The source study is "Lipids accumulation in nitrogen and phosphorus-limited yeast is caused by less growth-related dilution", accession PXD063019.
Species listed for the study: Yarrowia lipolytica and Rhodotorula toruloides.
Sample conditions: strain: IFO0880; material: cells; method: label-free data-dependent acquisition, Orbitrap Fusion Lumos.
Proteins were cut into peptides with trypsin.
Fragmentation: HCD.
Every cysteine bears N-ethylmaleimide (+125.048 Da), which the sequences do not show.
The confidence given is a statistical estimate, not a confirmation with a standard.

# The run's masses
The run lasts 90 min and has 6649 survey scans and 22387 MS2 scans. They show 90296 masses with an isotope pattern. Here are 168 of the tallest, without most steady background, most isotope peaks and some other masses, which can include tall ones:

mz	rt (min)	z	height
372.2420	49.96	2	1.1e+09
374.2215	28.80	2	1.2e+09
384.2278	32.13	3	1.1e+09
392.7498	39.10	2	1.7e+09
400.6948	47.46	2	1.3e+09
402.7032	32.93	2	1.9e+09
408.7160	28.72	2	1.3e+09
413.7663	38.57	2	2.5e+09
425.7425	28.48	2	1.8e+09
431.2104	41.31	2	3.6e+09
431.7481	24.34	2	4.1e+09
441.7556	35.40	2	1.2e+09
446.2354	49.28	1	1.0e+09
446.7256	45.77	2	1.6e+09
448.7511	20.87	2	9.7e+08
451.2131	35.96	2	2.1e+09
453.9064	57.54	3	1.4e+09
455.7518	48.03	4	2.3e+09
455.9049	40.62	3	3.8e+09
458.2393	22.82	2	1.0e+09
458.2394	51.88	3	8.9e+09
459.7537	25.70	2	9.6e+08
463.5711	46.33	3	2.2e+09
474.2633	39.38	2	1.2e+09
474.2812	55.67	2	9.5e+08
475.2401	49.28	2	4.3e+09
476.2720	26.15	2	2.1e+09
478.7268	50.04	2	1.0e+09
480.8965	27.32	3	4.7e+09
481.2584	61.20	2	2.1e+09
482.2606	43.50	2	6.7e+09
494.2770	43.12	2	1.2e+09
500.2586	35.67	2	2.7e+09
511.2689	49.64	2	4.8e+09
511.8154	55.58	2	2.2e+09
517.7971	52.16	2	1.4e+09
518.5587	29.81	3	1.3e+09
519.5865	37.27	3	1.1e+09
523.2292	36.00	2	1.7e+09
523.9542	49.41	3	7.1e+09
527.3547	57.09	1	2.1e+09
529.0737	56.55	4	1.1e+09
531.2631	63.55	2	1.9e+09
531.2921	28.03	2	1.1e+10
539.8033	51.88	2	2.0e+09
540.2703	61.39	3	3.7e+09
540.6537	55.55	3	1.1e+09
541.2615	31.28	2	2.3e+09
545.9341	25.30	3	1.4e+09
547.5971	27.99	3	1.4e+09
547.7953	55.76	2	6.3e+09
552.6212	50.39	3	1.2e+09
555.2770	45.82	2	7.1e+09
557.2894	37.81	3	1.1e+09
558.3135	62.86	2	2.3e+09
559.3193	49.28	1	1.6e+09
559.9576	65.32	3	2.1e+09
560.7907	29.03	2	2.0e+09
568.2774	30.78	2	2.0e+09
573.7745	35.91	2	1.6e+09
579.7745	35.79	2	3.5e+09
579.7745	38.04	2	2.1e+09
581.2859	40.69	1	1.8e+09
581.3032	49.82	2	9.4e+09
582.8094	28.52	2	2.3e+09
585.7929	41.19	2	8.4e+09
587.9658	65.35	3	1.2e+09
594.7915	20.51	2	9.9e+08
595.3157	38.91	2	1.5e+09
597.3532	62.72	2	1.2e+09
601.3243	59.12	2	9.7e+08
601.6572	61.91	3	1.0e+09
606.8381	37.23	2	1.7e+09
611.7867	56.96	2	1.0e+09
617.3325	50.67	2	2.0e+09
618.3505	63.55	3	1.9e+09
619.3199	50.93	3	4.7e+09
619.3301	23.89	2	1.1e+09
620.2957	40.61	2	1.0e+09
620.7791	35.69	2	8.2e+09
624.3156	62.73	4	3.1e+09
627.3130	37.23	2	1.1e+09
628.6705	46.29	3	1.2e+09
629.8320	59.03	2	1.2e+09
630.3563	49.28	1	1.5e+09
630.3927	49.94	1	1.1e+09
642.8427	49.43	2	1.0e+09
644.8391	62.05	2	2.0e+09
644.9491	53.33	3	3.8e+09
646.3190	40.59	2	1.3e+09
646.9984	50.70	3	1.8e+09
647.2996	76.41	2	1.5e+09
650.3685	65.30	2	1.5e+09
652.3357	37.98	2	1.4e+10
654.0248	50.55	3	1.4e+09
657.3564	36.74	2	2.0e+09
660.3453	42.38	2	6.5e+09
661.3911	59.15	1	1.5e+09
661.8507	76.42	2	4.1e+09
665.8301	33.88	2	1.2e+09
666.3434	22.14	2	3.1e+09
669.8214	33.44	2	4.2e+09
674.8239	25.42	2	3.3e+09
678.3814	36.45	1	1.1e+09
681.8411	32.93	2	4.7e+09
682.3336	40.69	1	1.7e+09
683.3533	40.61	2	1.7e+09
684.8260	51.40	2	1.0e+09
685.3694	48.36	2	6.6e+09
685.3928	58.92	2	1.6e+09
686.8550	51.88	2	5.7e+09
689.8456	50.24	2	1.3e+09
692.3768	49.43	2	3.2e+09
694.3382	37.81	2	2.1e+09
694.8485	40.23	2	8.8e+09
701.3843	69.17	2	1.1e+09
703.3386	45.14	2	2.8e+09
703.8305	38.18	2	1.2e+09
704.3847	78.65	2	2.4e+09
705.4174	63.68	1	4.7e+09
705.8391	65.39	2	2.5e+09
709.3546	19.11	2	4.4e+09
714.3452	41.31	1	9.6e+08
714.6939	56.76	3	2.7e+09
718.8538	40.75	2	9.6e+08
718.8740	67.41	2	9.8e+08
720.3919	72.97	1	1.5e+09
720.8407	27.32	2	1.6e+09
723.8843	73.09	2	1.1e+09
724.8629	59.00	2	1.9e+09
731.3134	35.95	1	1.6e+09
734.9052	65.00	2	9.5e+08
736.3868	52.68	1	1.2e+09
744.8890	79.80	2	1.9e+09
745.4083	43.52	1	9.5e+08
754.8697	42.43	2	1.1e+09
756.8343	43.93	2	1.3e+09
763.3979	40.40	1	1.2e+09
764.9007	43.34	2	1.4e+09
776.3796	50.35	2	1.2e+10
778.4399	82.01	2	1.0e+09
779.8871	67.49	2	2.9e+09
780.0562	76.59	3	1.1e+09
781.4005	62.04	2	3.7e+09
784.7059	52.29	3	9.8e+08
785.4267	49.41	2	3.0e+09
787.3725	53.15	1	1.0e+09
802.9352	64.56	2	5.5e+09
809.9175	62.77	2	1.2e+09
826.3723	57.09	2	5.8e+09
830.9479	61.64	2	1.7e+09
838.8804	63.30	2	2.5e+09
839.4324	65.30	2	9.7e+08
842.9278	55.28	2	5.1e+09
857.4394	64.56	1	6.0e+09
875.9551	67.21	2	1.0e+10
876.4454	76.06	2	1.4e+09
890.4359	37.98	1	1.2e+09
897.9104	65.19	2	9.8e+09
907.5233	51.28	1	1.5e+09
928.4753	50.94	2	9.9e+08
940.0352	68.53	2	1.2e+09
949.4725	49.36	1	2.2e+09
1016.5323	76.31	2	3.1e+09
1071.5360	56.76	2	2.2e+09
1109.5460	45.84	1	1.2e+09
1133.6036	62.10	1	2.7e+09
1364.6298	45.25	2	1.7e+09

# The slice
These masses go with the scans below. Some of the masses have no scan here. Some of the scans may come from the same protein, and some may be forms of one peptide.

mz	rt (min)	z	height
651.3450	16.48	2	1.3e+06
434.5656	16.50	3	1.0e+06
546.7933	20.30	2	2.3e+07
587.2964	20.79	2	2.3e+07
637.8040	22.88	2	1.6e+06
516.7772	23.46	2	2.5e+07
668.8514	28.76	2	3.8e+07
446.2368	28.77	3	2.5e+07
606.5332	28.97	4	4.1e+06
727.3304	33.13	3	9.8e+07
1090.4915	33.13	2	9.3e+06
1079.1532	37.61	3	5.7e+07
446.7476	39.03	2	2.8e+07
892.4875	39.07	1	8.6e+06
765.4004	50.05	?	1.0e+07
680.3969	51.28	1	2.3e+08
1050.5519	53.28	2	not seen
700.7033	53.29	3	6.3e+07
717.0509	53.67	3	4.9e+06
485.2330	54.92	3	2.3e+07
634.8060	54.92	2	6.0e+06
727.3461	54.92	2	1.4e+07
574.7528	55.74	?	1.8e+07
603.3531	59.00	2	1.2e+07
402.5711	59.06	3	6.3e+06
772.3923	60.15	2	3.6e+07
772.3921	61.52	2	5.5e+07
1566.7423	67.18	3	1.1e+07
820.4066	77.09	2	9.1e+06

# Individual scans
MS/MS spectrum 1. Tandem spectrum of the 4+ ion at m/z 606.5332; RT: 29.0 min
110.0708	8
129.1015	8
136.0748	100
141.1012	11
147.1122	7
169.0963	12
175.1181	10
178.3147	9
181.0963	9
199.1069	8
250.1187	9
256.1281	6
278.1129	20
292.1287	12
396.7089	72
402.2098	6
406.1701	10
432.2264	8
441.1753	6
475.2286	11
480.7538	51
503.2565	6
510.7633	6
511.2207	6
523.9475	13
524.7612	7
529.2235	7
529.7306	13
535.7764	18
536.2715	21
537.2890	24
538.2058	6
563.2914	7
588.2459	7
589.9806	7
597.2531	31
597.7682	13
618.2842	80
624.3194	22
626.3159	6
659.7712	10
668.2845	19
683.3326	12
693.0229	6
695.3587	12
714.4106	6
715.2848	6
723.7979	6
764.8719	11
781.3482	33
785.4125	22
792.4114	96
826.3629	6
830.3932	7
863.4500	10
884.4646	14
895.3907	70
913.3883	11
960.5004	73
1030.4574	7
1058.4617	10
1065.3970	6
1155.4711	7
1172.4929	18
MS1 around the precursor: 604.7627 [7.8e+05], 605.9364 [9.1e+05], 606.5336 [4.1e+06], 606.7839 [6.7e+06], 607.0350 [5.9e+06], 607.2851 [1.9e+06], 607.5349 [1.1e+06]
Assignments:
  136.0748 imm. Y
  792.4114 y7
  618.2842 b6
  960.5004 y9
  396.7089 y7²⁺
  895.3907 b8
  480.7538 y9²⁺
  781.3482 b7
  537.2890 y4
  624.3194 y5
  536.2715 y10-NH3²⁺
  278.1129 internal-YN
  668.2845 b11²⁺
  1172.4929 b10
  535.7764 y10-H2O²⁺
  529.7306 b9²⁺
  292.1287 internal-YQ
  683.3326 y12²⁺
  695.3587 y6
  169.0963 internal-PA
  764.8719 y13²⁺
  141.1012 internal-PA-CO
  406.1701 internal-NYQ
  1058.4617 b9
  175.1181 y1
  659.7712 b11-NH3²⁺
  863.4500 y8
  250.1187 internal-YN-CO
  110.0708 imm. H
  432.2264 y8²⁺
  1030.4574 a9
  1155.4711 b10-NH3
  402.2098 b4
  256.1281 internal-PAS
  503.2565 b5
  723.7979 b12-NH3²⁺
  626.3159 y11²⁺
  441.1753 internal-YNY
First choice: SRASTDYNYNYQPAPASPQHR [almost certain]
Source protein: RHTO0S03e02982g1_1 (RHTO0S_03e02982g, A0A061AKI0)

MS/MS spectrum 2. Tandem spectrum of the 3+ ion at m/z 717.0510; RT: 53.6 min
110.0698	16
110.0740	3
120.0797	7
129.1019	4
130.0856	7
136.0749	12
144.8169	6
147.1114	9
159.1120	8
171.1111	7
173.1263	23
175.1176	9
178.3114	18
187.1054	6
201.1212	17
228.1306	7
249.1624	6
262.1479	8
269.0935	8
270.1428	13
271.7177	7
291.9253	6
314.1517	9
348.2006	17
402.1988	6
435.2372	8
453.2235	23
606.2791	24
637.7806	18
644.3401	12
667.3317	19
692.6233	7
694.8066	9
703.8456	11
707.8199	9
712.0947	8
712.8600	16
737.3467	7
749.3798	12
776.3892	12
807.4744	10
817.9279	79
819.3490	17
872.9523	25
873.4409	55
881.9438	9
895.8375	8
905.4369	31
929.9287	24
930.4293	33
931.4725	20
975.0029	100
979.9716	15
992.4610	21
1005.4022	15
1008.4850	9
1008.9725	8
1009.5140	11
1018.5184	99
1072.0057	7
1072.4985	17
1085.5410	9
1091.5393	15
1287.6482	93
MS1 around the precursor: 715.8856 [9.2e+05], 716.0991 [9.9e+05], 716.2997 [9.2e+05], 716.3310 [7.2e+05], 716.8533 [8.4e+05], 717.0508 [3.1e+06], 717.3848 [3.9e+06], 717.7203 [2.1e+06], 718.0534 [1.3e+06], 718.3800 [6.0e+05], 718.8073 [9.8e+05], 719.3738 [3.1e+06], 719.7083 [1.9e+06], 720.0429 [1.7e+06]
Assignments:
  975.0029 y18²⁺
  1018.5184 y19²⁺
  1287.6482 y12
  817.9279 y15²⁺
  873.4409 y16-NH3²⁺
  905.4369 y8
  872.9523 y16-H2O²⁺
  453.2235 y8²⁺
  173.1263 a2
  992.4610 y9
  201.1212 b2
  348.2006 internal-PLH
  712.8600 y13²⁺
  110.0698 imm. H
  1091.5393 y10
  270.1428 b3-H2O
  644.3401 y12²⁺
  136.0749 imm. Y
  703.8456 y13-H2O²⁺
  1009.5140 y19-H2O²⁺
  881.9438 y16²⁺
  175.1176 y1
  159.1120 internal-SV-CO
  737.3467 y6
  228.1306 internal-VQ
  187.1054 internal-SV
First choice: ISSVQPLHPVVSPAGNVYER [almost certain]
Source protein: Pre-mRNA-processing factor 19 (FGENESH: predicted gene_1.769, A0A0K3C7T7)

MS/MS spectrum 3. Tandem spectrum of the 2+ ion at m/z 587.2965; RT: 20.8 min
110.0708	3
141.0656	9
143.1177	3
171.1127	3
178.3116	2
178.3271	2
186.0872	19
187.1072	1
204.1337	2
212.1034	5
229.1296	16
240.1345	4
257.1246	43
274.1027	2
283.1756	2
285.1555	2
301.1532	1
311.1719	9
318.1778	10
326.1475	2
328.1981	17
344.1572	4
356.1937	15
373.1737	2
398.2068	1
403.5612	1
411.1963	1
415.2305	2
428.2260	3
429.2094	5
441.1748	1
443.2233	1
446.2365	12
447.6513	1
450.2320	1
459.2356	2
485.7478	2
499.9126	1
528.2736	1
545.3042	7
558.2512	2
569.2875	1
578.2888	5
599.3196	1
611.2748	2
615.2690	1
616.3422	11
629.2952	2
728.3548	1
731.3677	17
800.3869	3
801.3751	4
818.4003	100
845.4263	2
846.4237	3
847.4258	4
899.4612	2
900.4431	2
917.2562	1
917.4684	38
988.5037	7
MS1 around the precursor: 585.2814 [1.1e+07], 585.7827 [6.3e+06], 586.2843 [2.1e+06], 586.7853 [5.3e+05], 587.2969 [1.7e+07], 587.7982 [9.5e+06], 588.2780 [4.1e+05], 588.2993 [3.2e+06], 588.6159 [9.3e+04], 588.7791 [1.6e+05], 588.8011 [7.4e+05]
Assignments:
  818.4003 y8
  257.1246 b4
  917.4684 y9
  186.0872 b3
  731.3677 y7
  328.1981 a5
  229.1296 a4
  356.1937 b5
  446.2365 y4
  616.3422 y6
  318.1778 y3
  988.5037 y10
  545.3042 y5
  429.2094 y4-NH3
  578.2888 p-H2O²⁺
  801.3751 y8-NH3
  143.1177 internal-AV-CO
  800.3869 y8-H2O
  171.1127 internal-AV
  428.2260 y4-H2O
  900.4431 y9-NH3
  204.1337 y2
  629.2952 b8
  899.4612 y9-H2O
  415.2305 a6
  274.1027 internal-SDA
  611.2748 b8-H2O
  373.1737 internal-AVSD
  558.2512 b7
  485.7478 y10-H2O²⁺
  459.2356 y9²⁺
  450.2320 y9-H2O²⁺
  443.2233 b6
  187.1072 y2-NH3
  528.2736 y5-NH3
  728.3548 b9
  301.1532 y3-NH3
  599.3196 y6-NH3
First choice: GGAAVSDAVQNGK [almost certain]
Source protein: BY PROTMAP: gi|472580369|gb|EMS18176.1| single-stranded DNA binding protein [Rhodosporidium toruloides NP11] gi|647402897|emb|CDR49083.1| RHTO0S23e00276g1_1 [Rhodosporidium toruloides] (FGENESH: predicted gene_5.184, A0A0K3CD13)

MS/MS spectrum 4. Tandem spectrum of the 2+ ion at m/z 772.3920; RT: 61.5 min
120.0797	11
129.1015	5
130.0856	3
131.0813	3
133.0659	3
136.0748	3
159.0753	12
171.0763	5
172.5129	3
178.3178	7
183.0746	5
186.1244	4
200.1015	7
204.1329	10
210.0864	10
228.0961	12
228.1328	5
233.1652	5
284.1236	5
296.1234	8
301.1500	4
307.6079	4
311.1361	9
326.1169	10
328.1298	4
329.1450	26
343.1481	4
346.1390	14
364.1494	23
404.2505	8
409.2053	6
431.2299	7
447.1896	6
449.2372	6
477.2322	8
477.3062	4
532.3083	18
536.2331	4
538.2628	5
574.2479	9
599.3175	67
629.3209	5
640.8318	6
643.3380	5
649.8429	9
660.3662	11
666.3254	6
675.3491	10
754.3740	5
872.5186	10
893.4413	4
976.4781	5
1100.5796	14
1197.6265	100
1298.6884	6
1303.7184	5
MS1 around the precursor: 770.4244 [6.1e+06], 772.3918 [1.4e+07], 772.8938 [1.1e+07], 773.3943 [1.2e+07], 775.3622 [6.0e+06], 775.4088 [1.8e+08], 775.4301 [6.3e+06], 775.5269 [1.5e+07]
Assignments:
  1197.6265 y11
  599.3175 y11²⁺
  329.1450 b4-H2O
  532.3083 y6
  1100.5796 y10
  159.0753 b2
  228.0961 b3-H2O
  660.3662 y7
  204.1329 y2
  326.1169 internal-PC
  872.5186 y9
  649.8429 y12²⁺
  404.2505 y4
  666.3254 internal-PCVLQ
  640.8318 y12-H2O²⁺
  1298.6884 y12
  643.3380 y7-NH3
  129.1015 y1-H2O
  328.1298 internal-CV
  186.1244 y2-H2O
  131.0813 a2
  130.0856 y1-NH3
First choice: ASSTPCVLQGASIGK [almost certain]
Source protein: RHTO0S03e02982g1_1 (RHTO0S_03e02982g, A0A061AKI0)

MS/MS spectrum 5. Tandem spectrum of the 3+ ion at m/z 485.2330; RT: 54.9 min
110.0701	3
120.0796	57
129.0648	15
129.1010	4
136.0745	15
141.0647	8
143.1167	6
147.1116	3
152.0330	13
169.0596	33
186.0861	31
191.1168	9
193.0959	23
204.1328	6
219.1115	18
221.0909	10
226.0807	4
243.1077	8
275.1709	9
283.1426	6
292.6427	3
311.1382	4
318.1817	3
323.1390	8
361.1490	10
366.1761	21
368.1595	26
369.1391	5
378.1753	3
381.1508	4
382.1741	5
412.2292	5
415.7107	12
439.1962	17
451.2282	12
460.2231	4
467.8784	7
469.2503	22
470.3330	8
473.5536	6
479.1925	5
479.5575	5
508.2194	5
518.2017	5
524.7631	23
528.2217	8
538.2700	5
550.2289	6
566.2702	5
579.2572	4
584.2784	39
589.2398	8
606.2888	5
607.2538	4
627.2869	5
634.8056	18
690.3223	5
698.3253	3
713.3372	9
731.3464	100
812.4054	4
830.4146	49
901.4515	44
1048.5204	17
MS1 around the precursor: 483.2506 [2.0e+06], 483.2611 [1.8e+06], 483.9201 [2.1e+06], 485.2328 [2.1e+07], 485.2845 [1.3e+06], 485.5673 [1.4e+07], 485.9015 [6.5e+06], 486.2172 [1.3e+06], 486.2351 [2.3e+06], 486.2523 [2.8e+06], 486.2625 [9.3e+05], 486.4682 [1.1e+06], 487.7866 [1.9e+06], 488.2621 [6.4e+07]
Assignments:
  731.3464 y7
  120.0796 imm. F
  830.4146 y8
  901.4515 y9
  584.2784 y6
  169.0596 b2-NH3
  186.0861 b2
  368.1595 internal-GYF
  193.0959 internal-GY-CO
  524.7631 y10²⁺
  469.2503 y5
  366.1761 y7²⁺
  219.1115 internal-FA
  634.8056 y12²⁺
  1048.5204 y10
  439.1962 internal-GYFA
  129.0648 internal-AG
  136.0745 imm. Y
  451.2282 y9²⁺
  415.7107 y8²⁺
  221.0909 internal-GY
  275.1709 y3
  713.3372 y7-H2O
  191.1168 internal-FA-CO
  243.1077 b3
  204.1328 y2
  283.1426 internal-YF-CO
  690.3223 y13-NH3²⁺
  412.2292 y4
  479.5575 p-NH3³⁺
  566.2702 y6-H2O
  382.1741 internal-YFA
  606.2888 y11²⁺
  812.4054 y8-H2O
  381.1508 internal-DGHA
  226.0807 b3-NH3
  311.1382 internal-YF
  607.2538 b6-NH3
  129.1010 y1-H2O
  147.1116 y1
  318.1817 internal-FAV
  110.0701 imm. H
  292.6427 y6²⁺
First choice: GQGYFAVFDGHAGK [almost certain]
Source protein: Protein phosphatase 2C-domain containing protein (AAT19DRAFT_11667, A0A2S9ZW90)

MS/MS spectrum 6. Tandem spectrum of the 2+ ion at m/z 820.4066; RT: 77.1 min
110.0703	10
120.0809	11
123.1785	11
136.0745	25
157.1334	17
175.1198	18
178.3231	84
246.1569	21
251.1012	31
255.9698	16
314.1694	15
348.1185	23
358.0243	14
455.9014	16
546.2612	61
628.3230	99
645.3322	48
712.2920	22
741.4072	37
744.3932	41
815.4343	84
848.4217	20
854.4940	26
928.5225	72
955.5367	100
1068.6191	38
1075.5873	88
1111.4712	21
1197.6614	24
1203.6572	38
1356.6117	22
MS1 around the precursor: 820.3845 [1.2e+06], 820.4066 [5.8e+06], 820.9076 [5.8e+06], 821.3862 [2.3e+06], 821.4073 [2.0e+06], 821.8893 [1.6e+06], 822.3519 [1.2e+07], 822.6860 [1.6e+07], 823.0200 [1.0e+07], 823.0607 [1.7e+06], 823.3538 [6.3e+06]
Assignments:
  1075.5873 y10
  815.4343 y8
  928.5225 y9
  546.2612 y5
  645.3322 y6
  744.3932 y7
  1203.6572 y11
  251.1012 a2
  136.0745 imm. Y
  348.1185 b3-H2O
  712.2920 b6
  246.1569 y2
  175.1198 y1
  120.0809 imm. F
First choice: DYSAQFLAVVGQDAR [almost certain]
Source protein: Pre-mRNA-processing factor 19 (FGENESH: predicted gene_1.769, A0A0K3C7T7)

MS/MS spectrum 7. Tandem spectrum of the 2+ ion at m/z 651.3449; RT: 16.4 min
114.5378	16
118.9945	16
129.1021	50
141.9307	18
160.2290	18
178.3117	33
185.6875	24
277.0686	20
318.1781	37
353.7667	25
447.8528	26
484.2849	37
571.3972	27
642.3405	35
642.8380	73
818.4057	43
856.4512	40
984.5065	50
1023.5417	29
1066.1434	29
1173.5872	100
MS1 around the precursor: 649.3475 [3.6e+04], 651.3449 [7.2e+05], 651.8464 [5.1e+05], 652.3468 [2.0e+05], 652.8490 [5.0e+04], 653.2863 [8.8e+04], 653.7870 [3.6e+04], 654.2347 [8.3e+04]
Relative to scan 3, the neutral mass is about 128.10 Da heavier. The peaks in common include scan 3's y3 and y8. Moved by the same mass: that scan's b5 to 484.2849 (b6 here), b9 to 856.4512 (b10 here).
Assignments:
  1173.5872 y13
  642.8380 p-NH3²⁺
  984.5065 b11
  129.1021 y1-H2O
  818.4057 y8
  856.4512 b10
  318.1781 y3
  484.2849 b6
  642.3405 p-H2O²⁺
First choice: KGGAAVSDAVQNGK [highly likely]
Source protein: BY PROTMAP: gi|472580369|gb|EMS18176.1| single-stranded DNA binding protein [Rhodosporidium toruloides NP11] gi|647402897|emb|CDR49083.1| RHTO0S23e00276g1_1 [Rhodosporidium toruloides] (FGENESH: predicted gene_5.184, A0A0K3CD13)

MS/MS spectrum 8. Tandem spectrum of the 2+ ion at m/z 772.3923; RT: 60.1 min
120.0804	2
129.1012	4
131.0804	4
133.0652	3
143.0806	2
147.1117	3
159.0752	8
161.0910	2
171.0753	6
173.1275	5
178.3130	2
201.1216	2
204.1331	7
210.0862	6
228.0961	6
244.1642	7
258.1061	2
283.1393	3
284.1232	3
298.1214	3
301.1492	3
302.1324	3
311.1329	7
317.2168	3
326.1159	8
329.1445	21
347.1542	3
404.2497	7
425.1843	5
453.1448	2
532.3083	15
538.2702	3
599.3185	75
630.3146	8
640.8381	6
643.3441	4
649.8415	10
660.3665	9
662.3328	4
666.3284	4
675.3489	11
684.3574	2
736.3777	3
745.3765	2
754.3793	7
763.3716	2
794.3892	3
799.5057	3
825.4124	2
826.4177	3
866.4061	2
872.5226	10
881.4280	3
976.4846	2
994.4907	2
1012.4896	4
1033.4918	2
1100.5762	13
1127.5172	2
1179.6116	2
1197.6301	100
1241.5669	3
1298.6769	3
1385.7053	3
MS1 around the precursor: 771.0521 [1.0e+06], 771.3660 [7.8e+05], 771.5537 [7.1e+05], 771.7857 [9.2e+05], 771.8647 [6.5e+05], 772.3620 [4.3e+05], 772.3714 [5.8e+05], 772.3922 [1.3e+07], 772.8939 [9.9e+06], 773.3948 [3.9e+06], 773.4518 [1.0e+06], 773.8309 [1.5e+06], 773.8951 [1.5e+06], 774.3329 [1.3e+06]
Same precursor as scan 4. Recurring here: that scan's y6, y7, y9, y10, y11, y11²⁺, y12 and y12²⁺.
Assignments:
  1197.6301 y11
  599.3185 y11²⁺
  329.1445 b4-H2O
  532.3083 y6
  1100.5762 y10
  649.8415 y12²⁺
  872.5226 y9
  660.3665 y7
  326.1159 internal-PC
  159.0752 b2
  204.1331 y2
  404.2497 y4
  640.8381 y12-H2O²⁺
  228.0961 b3-H2O
  425.1843 internal-PCV
  173.1275 internal-SI-CO
  666.3284 internal-PCVLQ
  643.3441 y7-NH3
  129.1012 y1-H2O
  131.0804 a2
  347.1542 b4
  1298.6769 y12
  147.1117 y1
  317.2168 y3
  538.2702 internal-PCVL
  298.1214 internal-PC-CO
  1385.7053 y13
  684.3574 y13-H2O²⁺
  201.1216 internal-SI
  1179.6116 y11-H2O
  866.4061 b8-H2O
First choice: ASSTPCVLQGASIGK [almost certain]
Source protein: RHTO0S03e02982g1_1 (RHTO0S_03e02982g, A0A061AKI0)

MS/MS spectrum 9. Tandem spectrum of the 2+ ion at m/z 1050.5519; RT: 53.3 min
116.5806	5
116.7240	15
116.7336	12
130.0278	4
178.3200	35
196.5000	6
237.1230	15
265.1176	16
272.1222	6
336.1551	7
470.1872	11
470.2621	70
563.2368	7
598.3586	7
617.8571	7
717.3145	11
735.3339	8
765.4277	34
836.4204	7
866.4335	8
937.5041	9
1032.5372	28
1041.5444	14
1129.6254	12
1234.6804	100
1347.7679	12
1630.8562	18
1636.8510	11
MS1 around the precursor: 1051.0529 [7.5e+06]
Assignments:
  1234.6804 y12
  470.2621 y5
  1630.8562 b15
  265.1176 b2
  237.1230 a2
  1041.5444 p-H2O²⁺
  1347.7679 y13
  937.5041 y9
  735.3339 b7-H2O
  866.4335 b8
  336.1551 b3
  598.3586 y6
First choice: TYAQSTTIPSLHTTKPPGIS [highly likely]
Source protein: Pre-mRNA-processing factor 19 (FGENESH: predicted gene_1.769, A0A0K3C7T7)

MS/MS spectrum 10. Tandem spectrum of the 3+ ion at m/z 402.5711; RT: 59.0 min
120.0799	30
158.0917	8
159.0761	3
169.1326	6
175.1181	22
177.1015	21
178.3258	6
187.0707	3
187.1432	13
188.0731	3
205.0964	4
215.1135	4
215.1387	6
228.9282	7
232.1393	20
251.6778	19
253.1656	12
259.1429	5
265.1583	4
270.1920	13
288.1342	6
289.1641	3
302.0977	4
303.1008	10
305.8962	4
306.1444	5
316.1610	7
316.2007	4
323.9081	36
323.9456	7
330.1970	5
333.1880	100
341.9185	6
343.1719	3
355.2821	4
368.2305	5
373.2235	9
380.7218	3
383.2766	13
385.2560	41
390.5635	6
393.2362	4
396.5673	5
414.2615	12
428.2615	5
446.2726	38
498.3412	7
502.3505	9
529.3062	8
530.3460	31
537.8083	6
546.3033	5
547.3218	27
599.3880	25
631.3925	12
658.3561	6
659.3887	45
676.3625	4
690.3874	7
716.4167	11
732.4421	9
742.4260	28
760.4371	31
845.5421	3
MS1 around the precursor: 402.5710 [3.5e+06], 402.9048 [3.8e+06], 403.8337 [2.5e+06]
Assignments:
  333.1880 y3
  659.3887 b5
  446.2726 y4
  760.4371 b6
  530.3460 b4
  120.0799 imm. F
  742.4260 b6-H2O
  547.3218 y5
  175.1181 y1
  232.1393 y2
  270.1920 b2
  187.1432 internal-TL-CO
  383.2766 b3
  253.1656 b2-NH3
  631.3925 a5
  732.4421 a6
  502.3505 a4
  529.3062 y5-H2O
  158.0917 y1-NH3
  316.1610 y3-NH3
  215.1387 internal-TL
  658.3561 y6-H2O
  537.8083 y9-H2O²⁺
  428.2615 y4-H2O
  330.1970 b5²⁺
  396.5673 p-H2O³⁺
  546.3033 internal-RIFE
  215.1135 y2-NH3
  355.2821 a3
  265.1583 y5-H2O²⁺
  676.3625 y6
  380.7218 b6²⁺
  159.0761 internal-TG
First choice: IRIFETLTGR [almost certain]
Source protein: Pre-mRNA-processing factor 19 (FGENESH: predicted gene_1.769, A0A0K3C7T7)

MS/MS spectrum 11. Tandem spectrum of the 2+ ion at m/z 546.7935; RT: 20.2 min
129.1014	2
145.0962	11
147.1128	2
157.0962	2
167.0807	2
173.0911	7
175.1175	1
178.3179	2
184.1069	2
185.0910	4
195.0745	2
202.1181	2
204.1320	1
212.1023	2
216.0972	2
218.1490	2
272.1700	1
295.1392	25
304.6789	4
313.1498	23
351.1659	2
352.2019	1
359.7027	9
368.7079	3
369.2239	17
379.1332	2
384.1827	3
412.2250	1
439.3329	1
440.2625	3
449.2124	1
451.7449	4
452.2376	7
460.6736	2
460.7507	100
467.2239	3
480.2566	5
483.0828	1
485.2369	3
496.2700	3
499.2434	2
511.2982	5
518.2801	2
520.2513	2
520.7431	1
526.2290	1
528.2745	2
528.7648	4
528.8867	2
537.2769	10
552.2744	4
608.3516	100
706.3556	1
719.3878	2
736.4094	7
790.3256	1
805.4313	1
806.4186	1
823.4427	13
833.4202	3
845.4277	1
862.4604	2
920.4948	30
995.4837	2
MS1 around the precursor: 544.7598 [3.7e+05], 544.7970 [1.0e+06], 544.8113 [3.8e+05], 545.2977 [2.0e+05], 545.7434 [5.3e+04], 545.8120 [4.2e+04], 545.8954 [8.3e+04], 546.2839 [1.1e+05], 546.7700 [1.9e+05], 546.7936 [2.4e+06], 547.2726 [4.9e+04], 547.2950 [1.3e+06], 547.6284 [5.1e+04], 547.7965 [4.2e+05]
Assignments:
  608.3516 y6
  460.7507 y9²⁺
  920.4948 y9
  295.1392 internal-PSQ-H2O
  313.1498 internal-PSQ
  369.2239 y3
  823.4427 y8
  145.0962 a2
  452.2376 y9-NH3²⁺
  173.0911 b2
  736.4094 y7
  511.2982 y5
  185.0910 internal-PS
  304.6789 y6²⁺
  552.2744 internal-PSQPAA
  451.7449 y9-H2O²⁺
  496.2700 y10²⁺
  485.2369 b5
  368.7079 y7²⁺
  467.2239 b5-H2O
  440.2625 y4
  216.0972 internal-SQ
  719.3878 y7-NH3
  157.0962 internal-PS-CO
  167.0807 internal-PS-H2O
  272.1700 y2
  352.2019 y3-NH3
  805.4313 y8-H2O
  412.2250 y8²⁺
  175.1175 y1
  806.4186 y8-NH3
  706.3556 b8-H2O
First choice: TAPSQPAAPPR [almost certain]
Source protein: Pre-mRNA-processing factor 19 (FGENESH: predicted gene_1.769, A0A0K3C7T7)

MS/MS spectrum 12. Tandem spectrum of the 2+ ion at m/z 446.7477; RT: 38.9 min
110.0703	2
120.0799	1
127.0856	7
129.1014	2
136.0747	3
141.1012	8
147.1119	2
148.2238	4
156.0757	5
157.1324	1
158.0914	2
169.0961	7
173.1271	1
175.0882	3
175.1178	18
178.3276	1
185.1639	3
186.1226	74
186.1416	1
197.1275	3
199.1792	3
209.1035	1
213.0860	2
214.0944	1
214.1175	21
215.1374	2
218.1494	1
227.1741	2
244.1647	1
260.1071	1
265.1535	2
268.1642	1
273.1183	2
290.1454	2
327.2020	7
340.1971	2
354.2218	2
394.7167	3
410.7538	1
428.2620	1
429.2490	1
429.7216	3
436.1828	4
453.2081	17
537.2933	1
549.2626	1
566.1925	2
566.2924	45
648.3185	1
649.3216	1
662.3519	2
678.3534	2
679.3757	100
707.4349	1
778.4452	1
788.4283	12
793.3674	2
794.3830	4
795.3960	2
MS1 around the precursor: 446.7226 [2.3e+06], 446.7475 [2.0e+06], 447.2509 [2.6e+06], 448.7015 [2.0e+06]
Assignments:
  679.3757 y5
  186.1226 a2
  566.2924 y4
  214.1175 b2
  175.1178 y1
  453.2081 y3
  327.2020 b3
  436.1828 y3-NH3
  136.0747 imm. Y
  199.1792 internal-IL-CO
  227.1741 internal-IL
  158.0914 y1-NH3
  290.1454 y2
  273.1183 y2-NH3
  662.3519 y5-NH3
  778.4452 y6
  549.2626 y4-NH3
First choice: NVILYDR [almost certain]
Source protein: Pre-mRNA-processing factor 19 (FGENESH: predicted gene_1.769, A0A0K3C7T7)

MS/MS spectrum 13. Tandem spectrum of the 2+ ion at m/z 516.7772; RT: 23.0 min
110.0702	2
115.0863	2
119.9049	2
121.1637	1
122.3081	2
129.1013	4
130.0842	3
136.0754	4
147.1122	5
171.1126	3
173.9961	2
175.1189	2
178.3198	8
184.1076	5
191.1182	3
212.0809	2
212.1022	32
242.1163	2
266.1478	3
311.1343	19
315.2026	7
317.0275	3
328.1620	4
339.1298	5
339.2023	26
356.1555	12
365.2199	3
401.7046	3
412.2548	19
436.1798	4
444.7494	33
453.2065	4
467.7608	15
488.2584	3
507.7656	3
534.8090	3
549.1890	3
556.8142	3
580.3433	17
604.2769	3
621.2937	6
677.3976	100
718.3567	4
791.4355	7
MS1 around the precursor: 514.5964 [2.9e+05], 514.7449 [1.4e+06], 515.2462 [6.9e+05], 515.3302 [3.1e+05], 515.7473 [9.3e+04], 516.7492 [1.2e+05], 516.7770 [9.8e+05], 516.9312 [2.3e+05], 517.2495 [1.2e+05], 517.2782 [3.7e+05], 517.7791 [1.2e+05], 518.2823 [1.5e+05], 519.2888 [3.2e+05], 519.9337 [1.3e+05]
Assignments:
  677.3976 y7
  444.7494 y9²⁺
  212.1022 internal-PN
  339.2023 y7²⁺
  412.2548 y4
  580.3433 y6
  356.1555 b4
  791.4355 y8
  315.2026 y3
  621.2937 b7
  147.1122 y1
  339.1298 b4-NH3
  184.1076 internal-PN-CO
  453.2065 b5
  129.1013 y1-H2O
  436.1798 b5-NH3
  328.1620 a4
  718.3567 b8
  604.2769 b7-NH3
  507.7656 p-H2O²⁺
  266.1478 internal-PPA
  130.0842 y1-NH3
  242.1163 b3
First choice: SGPNPPAPPAK [almost certain]
Source protein: RHTO0S03e02982g1_1 (RHTO0S_03e02982g, A0A061AKI0)

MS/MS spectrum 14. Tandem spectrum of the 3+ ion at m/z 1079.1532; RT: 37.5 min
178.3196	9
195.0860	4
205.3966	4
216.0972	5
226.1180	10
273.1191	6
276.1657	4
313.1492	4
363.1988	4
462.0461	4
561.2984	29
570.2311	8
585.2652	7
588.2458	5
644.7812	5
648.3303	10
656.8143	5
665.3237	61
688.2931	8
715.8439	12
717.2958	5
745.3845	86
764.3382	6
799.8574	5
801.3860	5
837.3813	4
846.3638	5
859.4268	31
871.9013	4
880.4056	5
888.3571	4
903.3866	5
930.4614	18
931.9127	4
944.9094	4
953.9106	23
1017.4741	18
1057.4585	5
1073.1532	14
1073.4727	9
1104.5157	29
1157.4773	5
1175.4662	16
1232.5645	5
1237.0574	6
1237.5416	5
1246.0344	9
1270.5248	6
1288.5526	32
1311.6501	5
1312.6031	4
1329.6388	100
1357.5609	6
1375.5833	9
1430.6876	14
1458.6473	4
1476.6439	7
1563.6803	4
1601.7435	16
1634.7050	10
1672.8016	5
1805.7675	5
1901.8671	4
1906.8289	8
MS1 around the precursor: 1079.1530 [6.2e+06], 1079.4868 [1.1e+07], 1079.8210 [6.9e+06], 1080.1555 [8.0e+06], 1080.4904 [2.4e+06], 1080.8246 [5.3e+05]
Assignments:
  1329.6388 y13
  745.3845 y7
  665.3237 y13²⁺
  1288.5526 b14
  859.4268 y8
  561.2984 y5
  1104.5157 y11
  953.9106 b21²⁺
  930.4614 y9
  1601.7435 y16
  1175.4662 b13
  1073.1532 p-H2O³⁺
  1430.6876 y14
  715.8439 y14²⁺
  226.1180 internal-PQ
  648.3303 y6
  1634.7050 b18
  1375.5833 b15
  1246.0344 b27²⁺
  1073.4727 p-NH3³⁺
  1906.8289 b21
  688.2931 b15²⁺
  570.2311 b7
  585.2652 internal-PQSSAN
  1476.6439 b16
  1357.5609 b15-H2O
  273.1191 internal-GNT
  1805.7675 b20
  1057.4585 b23-H2O²⁺
  846.3638 b19²⁺
  717.2958 b8
  1672.8016 y17
  644.7812 b14²⁺
  801.3860 y16²⁺
  588.2458 b13²⁺
  880.4056 y18²⁺
  656.8143 y13-NH3²⁺
  1237.5416 b27-NH3²⁺
  216.0972 internal-NT
  903.3866 b20²⁺
  888.3571 b10
  276.1657 y2
  871.9013 y18-NH3²⁺
  195.0860 b2
  944.9094 b21-H2O²⁺
  1563.6803 b17
  1312.6031 y13-NH3
  313.1492 internal-NTP
  363.1988 y3
First choice: GHGSGSSFGNESALSTSAGNTPQSSANPSPTSTR [almost certain]
Source protein: Protein phosphatase 2C-domain containing protein (AAT19DRAFT_11667, A0A2S9ZW90)

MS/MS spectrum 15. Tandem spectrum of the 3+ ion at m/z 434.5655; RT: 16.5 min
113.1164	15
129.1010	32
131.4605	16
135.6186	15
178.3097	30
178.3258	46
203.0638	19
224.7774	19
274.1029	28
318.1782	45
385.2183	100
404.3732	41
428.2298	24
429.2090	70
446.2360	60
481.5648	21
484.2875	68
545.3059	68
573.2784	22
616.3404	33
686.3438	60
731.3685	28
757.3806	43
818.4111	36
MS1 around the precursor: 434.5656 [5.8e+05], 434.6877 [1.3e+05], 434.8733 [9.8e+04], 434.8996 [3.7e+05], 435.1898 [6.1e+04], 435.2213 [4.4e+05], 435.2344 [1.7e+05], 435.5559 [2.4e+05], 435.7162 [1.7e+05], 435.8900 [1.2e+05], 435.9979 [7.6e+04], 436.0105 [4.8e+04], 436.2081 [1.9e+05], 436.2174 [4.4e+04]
Same neutral mass as scan 7, at another charge and at about the same time. The peaks in common include that scan's b6, y3 and y8.
Assignments:
  385.2183 b5
  429.2090 y4-NH3
  484.2875 b6
  545.3059 y5
  446.2360 y4
  686.3438 b8
  318.1782 y3
  757.3806 b9
  818.4111 y8
  616.3404 y6
  129.1010 y1-H2O
  274.1029 internal-SDA
  731.3685 y7
First choice: KGGAAVSDAVQNGK [almost certain]
Source protein: BY PROTMAP: gi|472580369|gb|EMS18176.1| single-stranded DNA binding protein [Rhodosporidium toruloides NP11] gi|647402897|emb|CDR49083.1| RHTO0S23e00276g1_1 [Rhodosporidium toruloides] (FGENESH: predicted gene_5.184, A0A0K3CD13)

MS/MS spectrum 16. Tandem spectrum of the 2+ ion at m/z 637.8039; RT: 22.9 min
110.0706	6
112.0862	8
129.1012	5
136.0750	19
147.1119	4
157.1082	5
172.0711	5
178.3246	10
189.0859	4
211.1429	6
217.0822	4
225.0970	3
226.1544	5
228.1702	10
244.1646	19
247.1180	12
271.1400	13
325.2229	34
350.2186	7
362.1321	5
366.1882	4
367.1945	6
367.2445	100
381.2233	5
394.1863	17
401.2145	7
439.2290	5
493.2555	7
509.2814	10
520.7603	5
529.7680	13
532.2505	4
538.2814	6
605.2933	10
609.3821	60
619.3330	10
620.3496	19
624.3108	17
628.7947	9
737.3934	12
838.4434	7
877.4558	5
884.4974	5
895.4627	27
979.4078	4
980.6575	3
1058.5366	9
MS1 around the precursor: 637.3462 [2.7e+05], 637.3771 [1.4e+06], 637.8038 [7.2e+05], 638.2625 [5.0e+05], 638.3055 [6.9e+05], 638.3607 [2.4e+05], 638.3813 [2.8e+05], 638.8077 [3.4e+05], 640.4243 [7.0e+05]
Assignments:
  895.4627 y8
  244.1646 y2
  136.0750 imm. Y
  624.3108 y5
  529.7680 y9²⁺
  737.3934 y6
  509.2814 y4
  1058.5366 y9
  628.7947 p-H2O²⁺
  838.4434 y7
  110.0706 imm. H
  381.2233 y3
  226.1544 y2-H2O
  362.1321 b3-H2O
  520.7603 y9-H2O²⁺
  129.1012 y1-H2O
  877.4558 y8-H2O
  439.2290 y8-H2O²⁺
  189.0859 a2
  217.0822 b2
  147.1119 y1
First choice: DTYGTLN(deam)QHPK [highly likely]
Source protein: Protein phosphatase 2C-domain containing protein (AAT19DRAFT_11667, A0A2S9ZW90)

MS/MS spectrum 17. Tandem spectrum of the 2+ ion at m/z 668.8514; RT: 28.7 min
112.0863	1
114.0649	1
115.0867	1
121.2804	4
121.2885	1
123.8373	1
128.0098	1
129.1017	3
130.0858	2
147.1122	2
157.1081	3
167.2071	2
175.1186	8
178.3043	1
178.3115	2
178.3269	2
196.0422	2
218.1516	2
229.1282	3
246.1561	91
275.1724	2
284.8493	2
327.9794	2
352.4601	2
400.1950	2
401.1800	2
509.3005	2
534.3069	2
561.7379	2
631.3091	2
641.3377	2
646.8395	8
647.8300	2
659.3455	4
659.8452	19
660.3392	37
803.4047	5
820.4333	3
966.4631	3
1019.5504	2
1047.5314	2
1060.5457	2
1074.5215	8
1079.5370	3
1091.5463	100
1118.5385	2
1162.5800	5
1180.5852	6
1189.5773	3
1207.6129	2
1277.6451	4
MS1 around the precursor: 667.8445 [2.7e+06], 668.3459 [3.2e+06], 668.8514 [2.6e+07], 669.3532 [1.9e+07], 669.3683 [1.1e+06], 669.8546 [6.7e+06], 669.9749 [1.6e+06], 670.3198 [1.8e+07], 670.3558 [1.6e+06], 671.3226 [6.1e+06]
Assignments:
  1091.5463 b10
  246.1561 y2
  660.3392 p-NH3²⁺
  659.8452 p-H2O²⁺
  175.1186 y1
  1074.5215 b10-NH3
  1180.5852 y11
  1162.5800 b11
  803.4047 y8
  157.1081 y1-H2O
  1079.5370 y10
  820.4333 b7
  966.4631 y9
  229.1282 y2-NH3
  401.1800 y4-NH3
  631.3091 y6
  400.1950 y4-H2O
  534.3069 b4
  112.0863 imm. R-NH3
First choice: RTLYTANVGDAR [almost certain]
Source protein: Protein phosphatase 2C-domain containing protein (AAT19DRAFT_11667, A0A2S9ZW90)

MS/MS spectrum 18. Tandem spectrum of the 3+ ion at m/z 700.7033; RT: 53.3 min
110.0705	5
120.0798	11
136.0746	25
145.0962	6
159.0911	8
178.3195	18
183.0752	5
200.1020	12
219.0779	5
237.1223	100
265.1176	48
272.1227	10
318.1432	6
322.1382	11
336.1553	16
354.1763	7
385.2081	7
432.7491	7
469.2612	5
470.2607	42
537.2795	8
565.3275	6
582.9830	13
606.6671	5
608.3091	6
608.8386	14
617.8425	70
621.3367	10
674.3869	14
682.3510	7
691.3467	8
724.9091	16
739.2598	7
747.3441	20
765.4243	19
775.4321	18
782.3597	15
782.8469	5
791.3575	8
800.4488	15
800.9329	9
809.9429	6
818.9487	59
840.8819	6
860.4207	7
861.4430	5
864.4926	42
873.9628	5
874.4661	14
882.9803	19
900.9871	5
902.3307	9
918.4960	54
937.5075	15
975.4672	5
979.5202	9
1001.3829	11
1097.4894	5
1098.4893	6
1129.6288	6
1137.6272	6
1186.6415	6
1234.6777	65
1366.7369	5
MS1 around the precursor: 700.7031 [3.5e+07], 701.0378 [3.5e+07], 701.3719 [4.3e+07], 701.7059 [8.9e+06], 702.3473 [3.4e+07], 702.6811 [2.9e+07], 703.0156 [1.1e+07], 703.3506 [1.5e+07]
Same neutral mass as scan 9, at another charge and at about the same time. The peaks in common include scan 9's b2, b3, y5, y9 and y12.
Assignments:
  237.1223 a2
  617.8425 y12²⁺
  1234.6777 y12
  818.9487 y16²⁺
  918.4960 y18²⁺
  265.1176 b2
  470.2607 y5
  136.0746 imm. Y
  882.9803 y17²⁺
  775.4321 y15²⁺
  724.9091 y14²⁺
  336.1553 b3
  800.4488 y8
  937.5075 y9
  674.3869 y13²⁺
  874.4661 y17-NH3²⁺
  608.8386 y12-H2O²⁺
  200.1020 internal-AQ
  809.9429 y16-H2O²⁺
  318.1432 b3-H2O
  1137.6272 y11
  110.0705 imm. H
  469.2612 y9²⁺
First choice: TYAQSTTIPSLHTTKPPGIS [almost certain]
Source protein: Pre-mRNA-processing factor 19 (FGENESH: predicted gene_1.769, A0A0K3C7T7)

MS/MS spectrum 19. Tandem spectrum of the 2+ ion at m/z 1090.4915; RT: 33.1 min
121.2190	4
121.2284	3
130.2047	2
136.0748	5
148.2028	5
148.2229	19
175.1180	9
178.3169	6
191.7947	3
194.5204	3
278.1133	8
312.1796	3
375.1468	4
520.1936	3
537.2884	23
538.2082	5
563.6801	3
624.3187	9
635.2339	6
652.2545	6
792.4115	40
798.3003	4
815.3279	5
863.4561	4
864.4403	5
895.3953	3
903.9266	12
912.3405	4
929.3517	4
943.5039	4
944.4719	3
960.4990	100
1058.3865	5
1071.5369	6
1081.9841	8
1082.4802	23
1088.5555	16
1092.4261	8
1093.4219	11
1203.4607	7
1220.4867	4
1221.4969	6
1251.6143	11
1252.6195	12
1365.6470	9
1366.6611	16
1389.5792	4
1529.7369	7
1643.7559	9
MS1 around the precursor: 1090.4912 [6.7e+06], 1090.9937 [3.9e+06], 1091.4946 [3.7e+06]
Compared with scan 1, the neutral mass is about 243.14 Da lighter. The peaks in common include that scan's y1, y4, y5, y7, y8 and y9. Shifted by that mass: that scan's b6 to 375.1468 (b4 here), b7 to 538.2082 (b5 here), b8 to 652.2545 (b6 here), b9 to 815.3279 (b7 here), b10 to 929.3517 (b8 here).
Assignments:
  960.4990 y9
  792.4115 y7
  537.2884 y4
  1088.5555 y10
  1252.6195 y11 isotope
  1251.6143 y11
  1365.6470 y12
  624.3187 y5
  175.1180 y1
  1081.9841 p-NH3²⁺
  278.1133 internal-YN
  1092.4261 b9
  1203.4607 b10-NH3
  635.2339 b6-NH3
  652.2545 b6
  1071.5369 y10-NH3
  1221.4969 b10 isotope
  538.2082 b5
  815.3279 b7
  136.0748 imm. Y
  912.3405 b8-NH3
  1220.4867 b10
  798.3003 b7-NH3
  863.4561 y8
  375.1468 b4
  929.3517 b8
  312.1796 y2
  520.1936 b5-H2O
First choice: ASTDYNYNYQPAPASPQHR [almost certain]
Source protein: RHTO0S03e02982g1_1 (RHTO0S_03e02982g, A0A061AKI0)

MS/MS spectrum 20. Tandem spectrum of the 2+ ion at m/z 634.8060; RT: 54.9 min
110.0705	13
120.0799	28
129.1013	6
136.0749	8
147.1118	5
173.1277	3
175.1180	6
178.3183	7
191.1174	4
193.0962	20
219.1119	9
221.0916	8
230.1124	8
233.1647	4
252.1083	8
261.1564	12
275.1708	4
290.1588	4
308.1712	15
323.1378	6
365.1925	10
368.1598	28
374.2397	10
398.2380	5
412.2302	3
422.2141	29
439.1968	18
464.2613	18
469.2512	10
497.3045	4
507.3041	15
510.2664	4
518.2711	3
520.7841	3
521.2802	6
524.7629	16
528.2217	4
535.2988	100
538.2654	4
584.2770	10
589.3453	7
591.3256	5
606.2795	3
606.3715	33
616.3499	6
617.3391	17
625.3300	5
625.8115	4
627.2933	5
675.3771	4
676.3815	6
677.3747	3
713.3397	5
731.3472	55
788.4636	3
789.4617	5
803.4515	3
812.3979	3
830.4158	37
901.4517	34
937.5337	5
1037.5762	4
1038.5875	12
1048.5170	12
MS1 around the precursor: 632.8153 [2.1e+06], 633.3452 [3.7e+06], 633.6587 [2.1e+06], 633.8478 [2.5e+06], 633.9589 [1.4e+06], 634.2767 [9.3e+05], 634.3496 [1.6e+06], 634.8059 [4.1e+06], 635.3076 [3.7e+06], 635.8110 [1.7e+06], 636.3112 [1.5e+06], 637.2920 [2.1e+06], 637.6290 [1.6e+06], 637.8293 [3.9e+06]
Against scan 5, this peptide measures about 185.08 Da lighter. The two peak together, so the shorter may have broken off the longer in the ion source. Recurring here: scan 5's y4, y5, y6, y7, y8, y9, y10 and y10²⁺.
Assignments:
  731.3472 y7
  830.4158 y8
  901.4517 y9
  368.1598 b3
  120.0799 imm. F
  193.0962 a2
  439.1968 b4
  524.7629 y10²⁺
  110.0705 imm. H
  1048.5170 y10
  584.2770 y6
  469.2512 y5
  219.1119 internal-FA
  221.0916 b2
  136.0749 imm. Y
  129.1013 y1-H2O
  147.1118 y1
  713.3397 y7-H2O
  538.2654 b5
  191.1174 internal-FA-CO
  510.2664 a5
  275.1708 y3
  812.3979 y8-H2O
  412.2302 y4
First choice: GYFAVFDGHAGK [almost certain]
Source protein: Protein phosphatase 2C-domain containing protein (AAT19DRAFT_11667, A0A2S9ZW90)

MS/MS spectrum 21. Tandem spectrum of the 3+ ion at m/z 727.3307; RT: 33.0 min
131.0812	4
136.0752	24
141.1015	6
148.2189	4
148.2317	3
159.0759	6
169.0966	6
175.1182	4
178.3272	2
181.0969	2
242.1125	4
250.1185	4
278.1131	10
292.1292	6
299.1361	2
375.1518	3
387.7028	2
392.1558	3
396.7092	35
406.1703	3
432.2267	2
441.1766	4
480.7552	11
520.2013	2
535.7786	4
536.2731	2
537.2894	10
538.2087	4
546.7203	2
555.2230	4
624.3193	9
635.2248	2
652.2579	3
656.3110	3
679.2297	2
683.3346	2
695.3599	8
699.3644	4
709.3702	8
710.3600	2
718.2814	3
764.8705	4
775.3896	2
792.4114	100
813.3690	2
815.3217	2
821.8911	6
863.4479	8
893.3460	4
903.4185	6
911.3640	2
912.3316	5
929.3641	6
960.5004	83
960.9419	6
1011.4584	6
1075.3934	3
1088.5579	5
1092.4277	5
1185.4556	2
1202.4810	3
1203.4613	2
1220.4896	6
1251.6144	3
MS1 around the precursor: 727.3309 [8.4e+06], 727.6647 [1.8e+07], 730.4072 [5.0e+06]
The same neutral mass as scan 19, at another charge and at about the same time. The peaks in common include that scan's y1, y4, y5, y7, y8, y9, y10 and y11.
Assignments:
  792.4114 y7
  960.5004 y9
  396.7092 y7²⁺
  136.0752 imm. Y
  480.7552 y9²⁺
  278.1131 internal-YN
  537.2894 y4
  624.3193 y5
  863.4479 y8
  695.3599 y6
  929.3641 b8
  169.0966 internal-PA
  821.8911 y14²⁺
  292.1292 internal-YQ
  903.4185 y15²⁺
  960.9419 y16²⁺
  141.1015 internal-PA-CO
  1220.4896 b10
  159.0759 b2
  1011.4584 y17²⁺
  1092.4277 b9
  912.3316 b8-NH3
  1088.5579 y10
  131.0812 a2
  535.7786 y10-H2O²⁺
  764.8705 y13²⁺
  441.1766 internal-YNY
  250.1185 internal-YN-CO
  242.1125 b3-H2O
  175.1182 y1
  555.2230 internal-YNYN
  538.2087 b5
  1251.6144 y11
  375.1518 b4
  392.1558 internal-NYN
  652.2579 b6
  406.1703 internal-NYQ
  1075.3934 b9-NH3
  1202.4810 b10-H2O
  683.3346 y12²⁺
  1203.4613 b10-NH3
  520.2013 b5-H2O
  635.2248 b6-NH3
  775.3896 y7-NH3
  387.7028 y7-H2O²⁺
  536.2731 y10-NH3²⁺
  815.3217 b7
  911.3640 b8-H2O
  813.3690 y14-NH3²⁺
  432.2267 y8²⁺
First choice: ASTDYNYNYQPAPASPQHR [almost certain]
Source protein: RHTO0S03e02982g1_1 (RHTO0S_03e02982g, A0A061AKI0)

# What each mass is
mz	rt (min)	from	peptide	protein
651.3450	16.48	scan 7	KGGAAVSDAVQNGK	BY PROTMAP: gi|472580369|gb|EMS18176.1| single-stranded DNA binding protein [Rhodosporidium toruloides NP11] gi|647402897|emb|CDR49083.1| RHTO0S23e00276g1_1 [Rhodosporidium toruloides] (A0A0K3CD13)
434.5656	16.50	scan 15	KGGAAVSDAVQNGK	BY PROTMAP: gi|472580369|gb|EMS18176.1| single-stranded DNA binding protein [Rhodosporidium toruloides NP11] gi|647402897|emb|CDR49083.1| RHTO0S23e00276g1_1 [Rhodosporidium toruloides] (A0A0K3CD13)
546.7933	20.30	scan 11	TAPSQPAAPPR	Pre-mRNA-processing factor 19 (A0A0K3C7T7)
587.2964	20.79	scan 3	GGAAVSDAVQNGK	BY PROTMAP: gi|472580369|gb|EMS18176.1| single-stranded DNA binding protein [Rhodosporidium toruloides NP11] gi|647402897|emb|CDR49083.1| RHTO0S23e00276g1_1 [Rhodosporidium toruloides] (A0A0K3CD13)
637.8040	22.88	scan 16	DTYGTLN(deam)QHPK	Protein phosphatase 2C-domain containing protein (A0A2S9ZW90)
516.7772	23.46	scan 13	SGPNPPAPPAK	RHTO0S03e02982g1_1 (A0A061AKI0)
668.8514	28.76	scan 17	RTLYTANVGDAR	Protein phosphatase 2C-domain containing protein (A0A2S9ZW90)
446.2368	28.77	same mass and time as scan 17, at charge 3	RTLYTANVGDAR	Protein phosphatase 2C-domain containing protein (A0A2S9ZW90)
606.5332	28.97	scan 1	SRASTDYNYNYQPAPASPQHR	RHTO0S03e02982g1_1 (A0A061AKI0)
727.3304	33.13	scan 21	ASTDYNYNYQPAPASPQHR	RHTO0S03e02982g1_1 (A0A061AKI0)
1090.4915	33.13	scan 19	ASTDYNYNYQPAPASPQHR	RHTO0S03e02982g1_1 (A0A061AKI0)
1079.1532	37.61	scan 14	GHGSGSSFGNESALSTSAGNTPQSSANPSPTSTR	Protein phosphatase 2C-domain containing protein (A0A2S9ZW90)
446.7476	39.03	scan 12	NVILYDR	Pre-mRNA-processing factor 19 (A0A0K3C7T7)
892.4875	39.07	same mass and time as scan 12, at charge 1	NVILYDR	Pre-mRNA-processing factor 19 (A0A0K3C7T7)
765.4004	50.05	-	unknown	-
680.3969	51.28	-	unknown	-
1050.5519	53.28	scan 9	TYAQSTTIPSLHTTKPPGIS	Pre-mRNA-processing factor 19 (A0A0K3C7T7)
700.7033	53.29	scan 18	TYAQSTTIPSLHTTKPPGIS	Pre-mRNA-processing factor 19 (A0A0K3C7T7)
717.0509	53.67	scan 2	ISSVQPLHPVVSPAGNVYER	Pre-mRNA-processing factor 19 (A0A0K3C7T7)
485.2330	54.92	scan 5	GQGYFAVFDGHAGK	Protein phosphatase 2C-domain containing protein (A0A2S9ZW90)
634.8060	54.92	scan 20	GYFAVFDGHAGK	Protein phosphatase 2C-domain containing protein (A0A2S9ZW90)
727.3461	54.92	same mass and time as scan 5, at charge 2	GQGYFAVFDGHAGK	Protein phosphatase 2C-domain containing protein (A0A2S9ZW90)
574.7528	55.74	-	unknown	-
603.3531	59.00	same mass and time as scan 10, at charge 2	IRIFETLTGR	Pre-mRNA-processing factor 19 (A0A0K3C7T7)
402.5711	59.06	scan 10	IRIFETLTGR	Pre-mRNA-processing factor 19 (A0A0K3C7T7)
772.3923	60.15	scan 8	ASSTPCVLQGASIGK	RHTO0S03e02982g1_1 (A0A061AKI0)
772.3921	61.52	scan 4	ASSTPCVLQGASIGK	RHTO0S03e02982g1_1 (A0A061AKI0)
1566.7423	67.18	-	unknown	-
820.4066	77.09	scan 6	DYSAQFLAVVGQDAR	Pre-mRNA-processing factor 19 (A0A0K3C7T7)

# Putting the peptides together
- Scans 1, 4, 8, 13, 19 and 21: 4 peptides of RHTO0S03e02982g1_1 (RHTO0S_03e02982g, A0A061AKI0). These scans cover residues 20-34, 246-266 and 286-296 of its 342 residues.
- Scans 2, 6, 9, 10, 11, 12 and 18: 6 peptides of Pre-mRNA-processing factor 19 (FGENESH: predicted gene_1.769, A0A0K3C7T7). These scans cover residues 7-26, 57-67, 204-223, 242-248, 386-395 and 466-480 of its 1389 residues.
- Scans 3, 7 and 15: 2 peptides of BY PROTMAP: gi|472580369|gb|EMS18176.1| single-stranded DNA binding protein [Rhodosporidium toruloides NP11] gi|647402897|emb|CDR49083.1| RHTO0S23e00276g1_1 [Rhodosporidium toruloides] (FGENESH: predicted gene_5.184, A0A0K3CD13). These scans cover residues 149-162 of its 544 residues.
- Scans 5, 14, 16, 17 and 20: 5 peptides of Protein phosphatase 2C-domain containing protein (AAT19DRAFT_11667, A0A2S9ZW90). These scans cover residues 109-119, 159-172, 319-352 and 380-391 of its 543 residues.